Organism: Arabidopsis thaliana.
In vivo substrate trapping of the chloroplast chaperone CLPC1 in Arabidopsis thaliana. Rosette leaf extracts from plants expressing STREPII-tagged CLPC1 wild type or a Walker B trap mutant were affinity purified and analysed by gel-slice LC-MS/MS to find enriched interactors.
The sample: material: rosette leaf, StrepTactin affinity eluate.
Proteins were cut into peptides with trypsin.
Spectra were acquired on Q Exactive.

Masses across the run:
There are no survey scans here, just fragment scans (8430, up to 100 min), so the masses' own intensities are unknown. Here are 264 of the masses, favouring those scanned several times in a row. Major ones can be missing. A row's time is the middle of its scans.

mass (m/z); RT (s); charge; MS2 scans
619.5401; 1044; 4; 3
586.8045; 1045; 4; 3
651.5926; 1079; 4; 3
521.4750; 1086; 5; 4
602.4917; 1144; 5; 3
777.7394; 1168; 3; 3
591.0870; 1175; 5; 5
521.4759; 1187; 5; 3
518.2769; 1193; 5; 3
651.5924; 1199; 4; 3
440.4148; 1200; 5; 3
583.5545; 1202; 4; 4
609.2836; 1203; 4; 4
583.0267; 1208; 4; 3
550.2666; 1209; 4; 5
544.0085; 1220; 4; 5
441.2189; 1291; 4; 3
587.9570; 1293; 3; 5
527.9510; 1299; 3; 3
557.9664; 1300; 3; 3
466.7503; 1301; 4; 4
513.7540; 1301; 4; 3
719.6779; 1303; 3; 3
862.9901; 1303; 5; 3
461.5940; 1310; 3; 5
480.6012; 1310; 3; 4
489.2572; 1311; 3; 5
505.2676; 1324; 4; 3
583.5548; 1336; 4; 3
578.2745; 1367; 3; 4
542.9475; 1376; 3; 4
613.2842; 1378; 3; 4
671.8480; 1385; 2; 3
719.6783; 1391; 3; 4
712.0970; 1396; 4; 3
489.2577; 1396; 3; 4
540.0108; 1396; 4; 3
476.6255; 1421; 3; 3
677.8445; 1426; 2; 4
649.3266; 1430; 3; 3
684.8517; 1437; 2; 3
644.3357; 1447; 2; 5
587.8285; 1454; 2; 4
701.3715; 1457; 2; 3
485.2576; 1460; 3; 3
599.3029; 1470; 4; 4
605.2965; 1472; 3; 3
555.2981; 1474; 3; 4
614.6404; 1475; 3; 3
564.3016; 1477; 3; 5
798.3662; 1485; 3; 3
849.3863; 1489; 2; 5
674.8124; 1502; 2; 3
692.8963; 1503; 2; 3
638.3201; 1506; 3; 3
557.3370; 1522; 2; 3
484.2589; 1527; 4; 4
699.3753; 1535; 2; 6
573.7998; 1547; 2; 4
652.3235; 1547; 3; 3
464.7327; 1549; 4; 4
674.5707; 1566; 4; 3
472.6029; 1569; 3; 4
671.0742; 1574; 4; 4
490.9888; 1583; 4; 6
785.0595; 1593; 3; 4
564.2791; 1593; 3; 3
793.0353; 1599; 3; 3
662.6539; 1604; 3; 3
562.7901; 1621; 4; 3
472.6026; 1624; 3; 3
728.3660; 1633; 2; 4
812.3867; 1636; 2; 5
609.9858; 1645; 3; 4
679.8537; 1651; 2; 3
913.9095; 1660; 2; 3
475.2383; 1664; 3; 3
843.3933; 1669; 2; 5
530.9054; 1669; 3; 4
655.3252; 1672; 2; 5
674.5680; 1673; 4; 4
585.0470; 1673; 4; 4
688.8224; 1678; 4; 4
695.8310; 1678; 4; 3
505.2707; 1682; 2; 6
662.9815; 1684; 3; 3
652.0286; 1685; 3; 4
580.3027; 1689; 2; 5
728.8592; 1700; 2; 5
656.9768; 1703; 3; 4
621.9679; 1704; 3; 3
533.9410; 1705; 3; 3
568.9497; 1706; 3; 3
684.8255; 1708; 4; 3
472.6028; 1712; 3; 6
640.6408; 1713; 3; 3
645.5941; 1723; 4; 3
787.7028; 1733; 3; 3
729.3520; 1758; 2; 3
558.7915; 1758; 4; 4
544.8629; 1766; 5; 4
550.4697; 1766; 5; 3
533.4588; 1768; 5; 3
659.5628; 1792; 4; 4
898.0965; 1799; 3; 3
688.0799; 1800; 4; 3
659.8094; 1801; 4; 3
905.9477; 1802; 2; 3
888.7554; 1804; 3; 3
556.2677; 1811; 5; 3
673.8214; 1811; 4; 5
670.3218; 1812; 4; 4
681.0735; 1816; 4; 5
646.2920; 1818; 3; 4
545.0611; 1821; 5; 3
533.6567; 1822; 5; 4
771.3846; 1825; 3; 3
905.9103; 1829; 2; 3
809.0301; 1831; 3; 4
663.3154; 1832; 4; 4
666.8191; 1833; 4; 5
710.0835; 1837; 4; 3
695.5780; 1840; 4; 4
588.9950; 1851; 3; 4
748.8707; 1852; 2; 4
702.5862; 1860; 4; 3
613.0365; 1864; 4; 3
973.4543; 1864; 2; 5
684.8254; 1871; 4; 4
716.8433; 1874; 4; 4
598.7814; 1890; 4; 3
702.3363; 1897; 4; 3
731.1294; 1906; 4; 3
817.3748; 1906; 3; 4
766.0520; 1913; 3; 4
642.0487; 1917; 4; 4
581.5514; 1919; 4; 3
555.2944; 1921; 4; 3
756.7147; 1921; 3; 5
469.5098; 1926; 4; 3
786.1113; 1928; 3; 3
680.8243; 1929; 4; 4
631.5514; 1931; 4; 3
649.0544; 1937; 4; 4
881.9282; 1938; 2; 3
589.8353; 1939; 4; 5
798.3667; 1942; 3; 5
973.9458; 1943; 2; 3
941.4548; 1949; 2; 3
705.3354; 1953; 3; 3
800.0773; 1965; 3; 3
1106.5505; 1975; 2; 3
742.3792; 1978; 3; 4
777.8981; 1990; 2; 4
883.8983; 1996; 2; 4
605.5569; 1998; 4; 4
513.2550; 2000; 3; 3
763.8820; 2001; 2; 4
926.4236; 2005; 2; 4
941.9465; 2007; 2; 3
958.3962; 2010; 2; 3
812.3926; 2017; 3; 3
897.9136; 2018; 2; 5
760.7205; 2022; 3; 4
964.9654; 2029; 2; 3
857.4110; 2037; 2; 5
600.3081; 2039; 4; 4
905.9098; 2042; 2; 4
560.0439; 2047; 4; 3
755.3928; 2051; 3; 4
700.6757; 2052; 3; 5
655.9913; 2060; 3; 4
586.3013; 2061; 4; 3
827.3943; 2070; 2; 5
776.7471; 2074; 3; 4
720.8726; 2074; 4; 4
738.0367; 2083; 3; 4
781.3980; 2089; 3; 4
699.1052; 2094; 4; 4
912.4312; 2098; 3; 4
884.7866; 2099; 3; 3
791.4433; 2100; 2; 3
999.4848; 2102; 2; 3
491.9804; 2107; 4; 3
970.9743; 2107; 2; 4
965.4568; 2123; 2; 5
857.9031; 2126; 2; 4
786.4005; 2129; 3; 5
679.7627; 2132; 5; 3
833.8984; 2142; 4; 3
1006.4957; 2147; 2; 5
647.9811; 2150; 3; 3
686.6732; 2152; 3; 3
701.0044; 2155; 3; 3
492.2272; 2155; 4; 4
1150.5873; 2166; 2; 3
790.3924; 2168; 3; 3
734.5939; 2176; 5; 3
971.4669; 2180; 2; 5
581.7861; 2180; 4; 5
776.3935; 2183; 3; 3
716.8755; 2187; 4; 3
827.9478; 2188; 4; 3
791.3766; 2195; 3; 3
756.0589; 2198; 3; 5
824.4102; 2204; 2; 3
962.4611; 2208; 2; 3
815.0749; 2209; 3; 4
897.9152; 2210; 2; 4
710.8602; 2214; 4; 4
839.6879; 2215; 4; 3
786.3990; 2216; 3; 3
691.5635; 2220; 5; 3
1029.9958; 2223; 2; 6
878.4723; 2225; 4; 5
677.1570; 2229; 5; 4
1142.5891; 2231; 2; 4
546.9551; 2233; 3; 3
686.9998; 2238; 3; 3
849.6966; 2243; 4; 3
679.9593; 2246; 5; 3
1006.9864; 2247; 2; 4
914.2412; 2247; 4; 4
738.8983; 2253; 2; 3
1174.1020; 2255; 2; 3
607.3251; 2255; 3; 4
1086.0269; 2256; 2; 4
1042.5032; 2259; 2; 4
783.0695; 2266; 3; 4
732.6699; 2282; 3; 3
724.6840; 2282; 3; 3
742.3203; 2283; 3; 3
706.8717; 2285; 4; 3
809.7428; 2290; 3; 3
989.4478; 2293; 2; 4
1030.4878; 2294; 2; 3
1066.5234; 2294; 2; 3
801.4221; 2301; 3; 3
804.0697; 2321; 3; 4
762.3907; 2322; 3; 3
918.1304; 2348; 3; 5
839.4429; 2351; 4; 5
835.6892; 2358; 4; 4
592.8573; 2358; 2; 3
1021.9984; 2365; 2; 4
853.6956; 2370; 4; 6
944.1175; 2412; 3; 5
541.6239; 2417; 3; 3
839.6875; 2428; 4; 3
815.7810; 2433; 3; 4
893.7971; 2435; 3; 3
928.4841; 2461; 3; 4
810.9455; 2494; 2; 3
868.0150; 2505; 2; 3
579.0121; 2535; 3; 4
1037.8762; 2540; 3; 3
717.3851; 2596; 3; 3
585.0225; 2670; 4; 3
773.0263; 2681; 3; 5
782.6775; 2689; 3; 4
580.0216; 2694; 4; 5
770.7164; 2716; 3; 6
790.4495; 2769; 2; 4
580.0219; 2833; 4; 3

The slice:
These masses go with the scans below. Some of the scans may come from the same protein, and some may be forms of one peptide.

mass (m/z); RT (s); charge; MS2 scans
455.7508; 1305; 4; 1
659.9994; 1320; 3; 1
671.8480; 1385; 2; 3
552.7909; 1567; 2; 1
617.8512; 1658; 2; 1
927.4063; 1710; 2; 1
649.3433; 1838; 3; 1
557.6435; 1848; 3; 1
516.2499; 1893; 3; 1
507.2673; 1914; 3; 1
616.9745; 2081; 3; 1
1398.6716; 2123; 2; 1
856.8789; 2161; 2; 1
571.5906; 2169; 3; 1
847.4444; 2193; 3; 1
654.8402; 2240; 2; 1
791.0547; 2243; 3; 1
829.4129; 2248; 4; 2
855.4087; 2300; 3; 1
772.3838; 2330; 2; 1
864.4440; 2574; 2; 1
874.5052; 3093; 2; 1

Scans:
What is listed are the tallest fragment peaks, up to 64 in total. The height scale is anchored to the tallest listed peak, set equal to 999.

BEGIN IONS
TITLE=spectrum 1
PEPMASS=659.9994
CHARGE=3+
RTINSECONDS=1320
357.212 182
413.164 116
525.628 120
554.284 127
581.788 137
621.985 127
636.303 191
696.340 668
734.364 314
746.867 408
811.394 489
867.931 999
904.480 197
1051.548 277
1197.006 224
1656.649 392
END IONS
Ion assignments: 357.21 (b3) | 581.79 (y10-NH3 2+) | 696.34 (y12 2+) | 746.87 (y13 2+) | 811.39 (y14 2+) | 867.93 (y15 2+) | 904.48 (y8) | 1051.55 (y9)
Putative peptide: DKIETPDQFKQAEETAK [strong, 90%]
From: Pyrophosphate--fructose 6-phosphate 1-phosphotransferase subunit beta 1 (PFP-BETA1, Q8W4M5)

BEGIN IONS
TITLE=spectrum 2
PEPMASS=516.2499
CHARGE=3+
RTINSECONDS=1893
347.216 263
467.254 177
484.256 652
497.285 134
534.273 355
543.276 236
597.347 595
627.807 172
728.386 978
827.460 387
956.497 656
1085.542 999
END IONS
Ion assignments: 484.26 (y4) | 534.27 (y9-H2O 2+) | 543.28 (y9 2+) | 597.35 (y5) | 627.81 (y10-NH3 2+) | 728.39 (y6) | 827.46 (y7) | 956.50 (y8) | 1085.54 (y9)
Putative peptide: STSWEEVMLHTAR [very strong, 99%]
From: hypothetical protein (AT9943_LOCUS7348, A0A7G2E814)

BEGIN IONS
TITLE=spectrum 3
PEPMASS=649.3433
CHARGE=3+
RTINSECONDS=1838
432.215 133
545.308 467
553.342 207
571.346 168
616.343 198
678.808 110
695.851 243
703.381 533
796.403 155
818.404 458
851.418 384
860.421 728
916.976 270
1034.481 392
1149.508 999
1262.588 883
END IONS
Ion assignments: 432.22 (y3) | 545.31 (y4) | 616.34 (y5) | 695.85 (y12 2+) | 703.38 (y6) | 818.40 (y7) | 851.42 (y15-H2O 2+) | 860.42 (y15 2+) | 916.98 (y16 2+) | 1034.48 (y9) | 1149.51 (y10) | 1262.59 (y11)
Putative peptide: LLESLKLDSEDSALEQR [very strong, 99%]
From: Protein NCA1 (NCA1, Q9M2V1)

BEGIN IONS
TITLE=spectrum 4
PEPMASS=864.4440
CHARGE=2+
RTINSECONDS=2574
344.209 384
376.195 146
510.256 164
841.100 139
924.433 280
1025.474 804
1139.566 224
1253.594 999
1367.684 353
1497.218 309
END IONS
Ion assignments: 510.26 (y4) | 924.43 (y8) | 1025.47 (y9) | 1253.59 (y11)
Putative peptide: LTFLDLTGEDLYEAK [strong, 90%]
From: Protein ECERIFERUM 26 (CER26, Q9SVM9)

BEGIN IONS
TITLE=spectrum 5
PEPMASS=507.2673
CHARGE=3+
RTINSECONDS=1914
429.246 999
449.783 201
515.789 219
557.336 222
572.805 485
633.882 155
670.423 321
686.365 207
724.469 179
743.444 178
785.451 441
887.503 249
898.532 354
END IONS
Ion assignments: 429.25 (y4) | 557.34 (y5) | 572.81 (y10 2+) | 670.42 (y6) | 785.45 (y7) | 898.53 (y8)
Putative peptide: EFVDMLDLKPGQK [very strong, 99%]
From: Phosphoethanolamine N-methyltransferase 3 (NMT3, Q9C6B9)

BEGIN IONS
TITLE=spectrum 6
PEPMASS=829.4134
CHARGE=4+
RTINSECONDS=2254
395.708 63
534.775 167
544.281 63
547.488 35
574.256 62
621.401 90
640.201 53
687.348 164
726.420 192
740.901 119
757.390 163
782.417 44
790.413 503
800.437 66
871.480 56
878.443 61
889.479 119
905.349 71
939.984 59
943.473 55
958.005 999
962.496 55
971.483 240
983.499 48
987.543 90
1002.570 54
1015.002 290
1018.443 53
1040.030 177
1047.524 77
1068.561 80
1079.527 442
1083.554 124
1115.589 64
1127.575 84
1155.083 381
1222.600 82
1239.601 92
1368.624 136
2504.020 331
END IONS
Ion assignments: 395.71 (y8 2+) | 574.26 (b7) | 687.35 (b8) | 726.42 (y8-CH4SO) | 757.39 (y15 2+) | 782.42 (b9-H2O) | 790.41 (y8) | 800.44 (b9) | 871.48 (b10) | 878.44 (y17 2+) | 889.48 (y9) | 962.50 (y19-H2O 2+) | 971.48 (y19 2+) | 1002.57 (y10) | 1015.00 (y20 2+) | 1047.52 (y21-CH4SO 2+) | 1068.56 (b12-H2O) | 1079.53 (y21 2+) | 1222.60 (y24 2+)
Putative peptide: LAGGAGM(ox)ILANTAESGEELTADSHLVPATM(ox)VGAK [strong, 90%]
From: Subtilisin-like protease SBT1.4 (SBT1.4, Q9LVJ1)

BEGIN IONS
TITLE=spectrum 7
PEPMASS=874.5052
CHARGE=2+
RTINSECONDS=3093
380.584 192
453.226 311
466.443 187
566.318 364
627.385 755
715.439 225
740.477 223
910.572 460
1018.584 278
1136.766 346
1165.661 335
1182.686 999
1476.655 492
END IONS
Ion assignments: 566.32 (b5) | 627.39 (y5) | 910.57 (y8) | 1165.66 (y11-NH3) | 1182.69 (y11)
Putative peptide: (pyro)-QIIDLGNTGLLPLEIR [strong, 90%]
From: Selenium-binding protein 2 (SBP2, Q93WN0)

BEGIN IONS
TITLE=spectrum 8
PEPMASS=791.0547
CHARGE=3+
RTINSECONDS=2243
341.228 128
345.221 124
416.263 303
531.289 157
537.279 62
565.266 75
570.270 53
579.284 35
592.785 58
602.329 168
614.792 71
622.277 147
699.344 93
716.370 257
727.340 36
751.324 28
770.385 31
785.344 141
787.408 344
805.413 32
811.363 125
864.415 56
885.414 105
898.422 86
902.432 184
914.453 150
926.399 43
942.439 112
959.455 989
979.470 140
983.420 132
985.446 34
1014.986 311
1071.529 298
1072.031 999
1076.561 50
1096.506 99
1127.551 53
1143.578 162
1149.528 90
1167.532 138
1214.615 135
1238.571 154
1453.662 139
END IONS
Ion assignments: 345.22 (y3) | 416.26 (y4) | 531.29 (y5) | 602.33 (y6) | 699.34 (y7-NH3) | 716.37 (y7) | 727.34 (y15 2+) | 770.39 (y8-NH3) | 787.41 (y8) | 805.41 (b7) | 926.40 (y9) | 983.42 (y10) | 1096.51 (y11) | 1127.55 (y22-H2O 2+) | 1149.53 (y12-H2O) | 1167.53 (y12) | 1238.57 (y13) | 1453.66 (y15)
Putative peptide: VQLAETYLSQAALGDANADAIGR and an aluminium ion in place of three protons (+23.958 Da), position not fixed by the fragments [strong, 90%]
From: Ribulose bisphosphate carboxylase/oxygenase activase, chloroplastic (RCA, P10896)

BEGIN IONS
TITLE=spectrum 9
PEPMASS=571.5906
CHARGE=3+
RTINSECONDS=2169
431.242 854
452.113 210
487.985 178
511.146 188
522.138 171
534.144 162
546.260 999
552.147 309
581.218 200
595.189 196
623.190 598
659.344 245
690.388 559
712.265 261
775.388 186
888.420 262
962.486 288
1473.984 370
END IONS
Ion assignments: 431.24 (y5) | 452.11 (b3) | 546.26 (y6) | 659.34 (y7) | 712.27 (b5) | 888.42 (y9)
Putative peptide: MC(cam)C(cam)LFINDLDAGAGR [strong, 90%]
From: Ribulose bisphosphate carboxylase/oxygenase activase, chloroplastic (RCA, P10896)

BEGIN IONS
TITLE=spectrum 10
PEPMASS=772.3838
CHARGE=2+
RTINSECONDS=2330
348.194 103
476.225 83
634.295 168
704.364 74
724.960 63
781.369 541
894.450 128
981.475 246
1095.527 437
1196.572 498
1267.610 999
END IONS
Ion assignments: 348.19 (b3) | 476.23 (y3) | 634.30 (y5) | 781.37 (y6) | 894.45 (y7) | 981.48 (y8) | 1095.53 (y9) | 1196.57 (y10) | 1267.61 (y11)
Putative peptide: LYATNSLFSAWDR [very strong, 99%]
From: Selenium-binding protein 2 (SBP2, Q93WN0) (or a close relative)

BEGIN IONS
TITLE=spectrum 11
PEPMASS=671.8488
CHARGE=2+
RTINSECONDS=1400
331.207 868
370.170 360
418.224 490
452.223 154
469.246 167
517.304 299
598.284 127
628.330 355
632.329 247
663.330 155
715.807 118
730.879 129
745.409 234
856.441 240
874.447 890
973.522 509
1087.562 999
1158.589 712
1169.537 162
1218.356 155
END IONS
Ion assignments: 370.17 (b4) | 418.22 (y4) | 452.22 (b5-NH3) | 469.25 (b5) | 517.30 (y5) | 598.28 (b6) | 628.33 (y12 2+) | 632.33 (y6) | 663.33 (p-NH3 2+) | 745.41 (y7) | 856.44 (y8-H2O) | 874.45 (y8) | 973.52 (y9) | 1087.56 (y10) | 1158.59 (y11)
Putative peptide: SPANVEIDVSPSK [very strong, 99%]
From: Subtilisin-like protease SBT1.4 (SBT1.4, Q9LVJ1)

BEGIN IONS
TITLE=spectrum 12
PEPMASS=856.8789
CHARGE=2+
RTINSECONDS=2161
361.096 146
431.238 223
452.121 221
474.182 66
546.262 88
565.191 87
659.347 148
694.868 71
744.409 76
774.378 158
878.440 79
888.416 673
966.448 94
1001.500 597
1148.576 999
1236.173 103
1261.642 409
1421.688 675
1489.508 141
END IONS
Same neutral mass as scan 9, at another charge and at about the same time. The peaks in common include that scan's y5, y6, y7 and y9.
Ion assignments: 431.24 (y5) | 546.26 (y6) | 565.19 (b4) | 659.35 (y7) | 774.38 (y8) | 888.42 (y9) | 1001.50 (y10) | 1148.58 (y11) | 1261.64 (y12) | 1421.69 (y13)
Putative peptide: MC(cam)C(cam)LFINDLDAGAGR [strong, 90%]
From: Ribulose bisphosphate carboxylase/oxygenase activase, chloroplastic (RCA, P10896)

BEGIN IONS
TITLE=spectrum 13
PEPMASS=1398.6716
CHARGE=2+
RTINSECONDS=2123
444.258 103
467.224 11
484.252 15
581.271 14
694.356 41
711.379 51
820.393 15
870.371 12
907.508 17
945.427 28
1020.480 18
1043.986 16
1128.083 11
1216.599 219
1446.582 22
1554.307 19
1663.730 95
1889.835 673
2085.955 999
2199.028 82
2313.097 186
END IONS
Ion assignments: none
Putative peptide: not identified

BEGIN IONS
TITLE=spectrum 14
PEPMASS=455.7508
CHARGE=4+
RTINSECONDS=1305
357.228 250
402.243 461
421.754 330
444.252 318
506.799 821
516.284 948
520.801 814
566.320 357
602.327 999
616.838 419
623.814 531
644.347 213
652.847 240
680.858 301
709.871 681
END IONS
Ion assignments: 357.23 (b3) | 402.24 (y3) | 421.75 (b7 2+) | 444.25 (b4) | 516.28 (y4) | 520.80 (b9 2+) | 602.33 (b10 2+) | 623.81 (y10-NH3 2+) | 644.35 (b11-NH3 2+) | 652.85 (b11 2+) | 709.87 (b12 2+)
Putative peptide: RSLSIERPTYTNLNR [very strong, 99%]
From: Tubulin alpha-2 chain (TUBA2, B9DGT7)

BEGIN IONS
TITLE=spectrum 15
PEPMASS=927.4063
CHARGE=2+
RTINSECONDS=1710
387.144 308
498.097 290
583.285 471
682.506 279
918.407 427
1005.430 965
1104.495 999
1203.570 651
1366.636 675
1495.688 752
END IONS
Ion assignments: 583.29 (y5) | 918.41 (y8) | 1005.43 (y9) | 1104.50 (y10) | 1203.57 (y11) | 1366.64 (y12) | 1495.69 (y13)
Putative peptide: TPC(cam)EYVVSYGDGSYTR [strong, 90%]
From: Putative aspartyl protease (Q8L9B3)

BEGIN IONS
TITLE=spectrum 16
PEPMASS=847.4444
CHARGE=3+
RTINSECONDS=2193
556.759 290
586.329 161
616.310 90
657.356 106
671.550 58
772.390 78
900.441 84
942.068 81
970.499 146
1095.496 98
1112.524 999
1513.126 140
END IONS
Ion assignments: 556.76 (y11 2+) | 586.33 (y6) | 616.31 (internal PGLYGQ) | 657.36 (y7) | 772.39 (y8) | 900.44 (y9) | 1095.50 (y11-NH3) | 1112.52 (y11)
Putative peptide: LFPGLYGQPSVAVVPDQDAPSSAPK [weak, 60%]
From: Pyrophosphate--fructose 6-phosphate 1-phosphotransferase subunit beta 1 (PFP-BETA1, Q8W4M5), if the peptide is right

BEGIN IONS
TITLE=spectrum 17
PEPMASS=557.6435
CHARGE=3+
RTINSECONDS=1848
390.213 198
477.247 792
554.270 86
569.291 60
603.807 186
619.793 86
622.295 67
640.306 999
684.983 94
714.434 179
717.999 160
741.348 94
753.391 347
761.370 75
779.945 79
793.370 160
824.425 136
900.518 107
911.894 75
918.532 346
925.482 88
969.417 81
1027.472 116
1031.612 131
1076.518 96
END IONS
Ion assignments: 390.21 (y4) | 477.25 (y5) | 622.30 (y6-H2O) | 640.31 (y6) | 753.39 (y7) | 824.43 (y8) | 900.52 (b8-H2O) | 918.53 (b8) | 925.48 (y9) | 1031.61 (b9)
Putative peptide: EKLIYVTALYSGTGR [strong, 90%]
From: Selenium-binding protein 2 (SBP2, Q93WN0)

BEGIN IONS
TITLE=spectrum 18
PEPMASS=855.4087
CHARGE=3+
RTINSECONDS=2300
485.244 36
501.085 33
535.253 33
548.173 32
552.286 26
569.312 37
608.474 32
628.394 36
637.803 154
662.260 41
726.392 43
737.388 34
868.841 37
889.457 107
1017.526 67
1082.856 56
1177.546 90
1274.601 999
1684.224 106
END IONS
Ion assignments: 485.24 (y3) | 552.29 (internal YQLF) | 569.31 (b6) | 637.80 (y9 2+) | 726.39 (y5) | 737.39 (b8) | 889.46 (y6) | 1017.53 (y7) | 1177.55 (y8) | 1274.60 (y9)
Putative peptide: VVAGQNPAYDQFPC(cam)QYQLFYR [strong, 90%]
From: hypothetical protein (AT9943_LOCUS7348, A0A7G2E814)

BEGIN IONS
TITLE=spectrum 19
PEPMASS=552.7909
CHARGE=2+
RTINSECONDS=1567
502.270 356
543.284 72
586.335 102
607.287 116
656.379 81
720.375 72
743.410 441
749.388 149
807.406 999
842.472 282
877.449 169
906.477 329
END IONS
Ion assignments: 502.27 (y9 2+) | 607.29 (y5) | 656.38 (y6-CH4SO) | 720.38 (y6) | 743.41 (y7-CH4SO) | 807.41 (y7) | 842.47 (y8-CH4SO) | 906.48 (y8)
Putative peptide: TPVSLDM(ox)LGR [very strong, 99%]
From: V-type proton ATPase subunit B3 (VHA-B3, Q8W4E2) (or a close relative)

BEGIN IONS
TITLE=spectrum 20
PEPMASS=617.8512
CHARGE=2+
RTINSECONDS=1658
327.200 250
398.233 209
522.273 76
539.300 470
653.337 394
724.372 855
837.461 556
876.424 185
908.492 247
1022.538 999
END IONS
Ion assignments: 327.20 (b3) | 398.23 (b4) | 522.27 (y5-NH3) | 539.30 (y5) | 653.34 (y6) | 724.37 (y7) | 837.46 (y8) | 908.49 (y9) | 1022.54 (y10)
Putative peptide: VINALANPID(-h2o)GR [strong, 85%]
From: ATP synthase subunit alpha, chloroplastic (atpA, P56757)

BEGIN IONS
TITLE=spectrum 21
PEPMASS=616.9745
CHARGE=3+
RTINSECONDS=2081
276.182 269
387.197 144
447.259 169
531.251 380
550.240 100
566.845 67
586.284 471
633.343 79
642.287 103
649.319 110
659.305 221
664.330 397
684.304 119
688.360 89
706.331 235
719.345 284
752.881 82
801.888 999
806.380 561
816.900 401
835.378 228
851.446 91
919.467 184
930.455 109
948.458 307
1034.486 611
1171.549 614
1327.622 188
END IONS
Ion assignments: 387.20 (y3) | 531.25 (y5) | 586.28 (y10 2+) | 642.29 (y6-NH3) | 659.31 (y6) | 664.33 (y12 2+) | 719.35 (y13-H2O 2+) | 801.89 (y14 2+) | 806.38 (y7) | 919.47 (y8) | 930.46 (b8) | 1034.49 (y9) | 1171.55 (y10) | 1327.62 (y12)
Putative peptide: FVFQGVHDIFQGSPDR [very strong, 99%]
From: CobW C-terminal domain-containing protein (At1g80480, A0A654ESB2)

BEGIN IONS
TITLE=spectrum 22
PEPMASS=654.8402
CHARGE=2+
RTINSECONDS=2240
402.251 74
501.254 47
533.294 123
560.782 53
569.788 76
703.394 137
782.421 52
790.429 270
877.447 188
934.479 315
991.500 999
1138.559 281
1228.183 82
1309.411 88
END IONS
Ion assignments: 402.25 (y4) | 501.25 (b6-H2O) | 533.29 (y5) | 560.78 (y12-H2O 2+) | 569.79 (y12 2+) | 703.39 (y7) | 790.43 (y8) | 877.45 (y9) | 934.48 (y10) | 991.50 (y11) | 1138.56 (y12)
Putative peptide: GLFGGSSGLMGLGR [very strong, 99%]
From: Putative aspartyl protease (Q8L9B3)

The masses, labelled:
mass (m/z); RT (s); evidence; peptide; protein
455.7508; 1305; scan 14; RSLSIERPTYTNLNR; TUBA2
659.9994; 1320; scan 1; DKIETPDQFKQAEETAK; PFP-BETA1
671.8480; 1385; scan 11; SPANVEIDVSPSK; SBT1.4
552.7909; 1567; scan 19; TPVSLDM(ox)LGR; VHA-B3 (or a close relative)
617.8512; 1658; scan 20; VINALANPID(-h2o)GR; atpA
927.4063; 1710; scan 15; TPC(cam)EYVVSYGDGSYTR; Putative aspartyl protease (Q8L9B3)
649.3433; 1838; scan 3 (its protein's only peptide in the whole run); LLESLKLDSEDSALEQR; NCA1 (rests on one peptide)
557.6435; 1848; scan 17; EKLIYVTALYSGTGR; SBP2
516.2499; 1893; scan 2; STSWEEVMLHTAR; hypothetical protein (A0A7G2E814)
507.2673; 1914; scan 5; EFVDMLDLKPGQK; NMT3
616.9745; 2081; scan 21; FVFQGVHDIFQGSPDR; CobW C-terminal domain-containing protein (A0A654ESB2)
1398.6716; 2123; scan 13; unknown; -
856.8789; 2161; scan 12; MC(cam)C(cam)LFINDLDAGAGR; RCA
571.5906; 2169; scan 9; MC(cam)C(cam)LFINDLDAGAGR; RCA
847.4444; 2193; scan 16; LFPGLYGQPSVAVVPDQDAPSSAPK (uncertain); PFP-BETA1, if the peptide is right
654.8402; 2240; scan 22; GLFGGSSGLMGLGR; Putative aspartyl protease (Q8L9B3)
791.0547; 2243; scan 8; VQLAETYLSQAALGDANADAIGR with an aluminium ion in place of three protons (+23.958 Da) (unlocalised); RCA
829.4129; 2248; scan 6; LAGGAGM(ox)ILANTAESGEELTADSHLVPATM(ox)VGAK; SBT1.4
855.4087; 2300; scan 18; VVAGQNPAYDQFPC(cam)QYQLFYR; hypothetical protein (A0A7G2E814)
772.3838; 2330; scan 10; LYATNSLFSAWDR; SBP2 (or a close relative)
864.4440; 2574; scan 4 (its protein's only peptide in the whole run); LTFLDLTGEDLYEAK; CER26 (rests on one peptide)
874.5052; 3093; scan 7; (pyro)-QIIDLGNTGLLPLEIR; SBP2

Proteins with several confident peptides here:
- Scans 2 and 18: 2 peptides of hypothetical protein (AT9943_LOCUS7348, A0A7G2E814). These scans cover residues 88-100 and 347-367 of its 522 residues.
- Scans 6 and 11: 2 peptides of Subtilisin-like protease SBT1.4 (SBT1.4, Q9LVJ1). These scans cover residues 422-455 and 704-716 of its 777 residues.
- Scans 7, 10 and 17: 3 peptides of Selenium-binding protein 2 (SBP2, Q93WN0). These scans cover residues 38-52, 254-269 and 414-426 of its 487 residues. 1 of the peptides could also come from a close relative.
- Scans 8, 9 and 12: 2 peptides of Ribulose bisphosphate carboxylase/oxygenase activase, chloroplastic (RCA, P10896). These scans cover residues 222-236 and 410-432 of its 474 residues.
- Scans 15 and 22: 2 peptides of Putative aspartyl protease (Q8L9B3). These scans cover residues 215-230 and 258-271 of its 484 residues.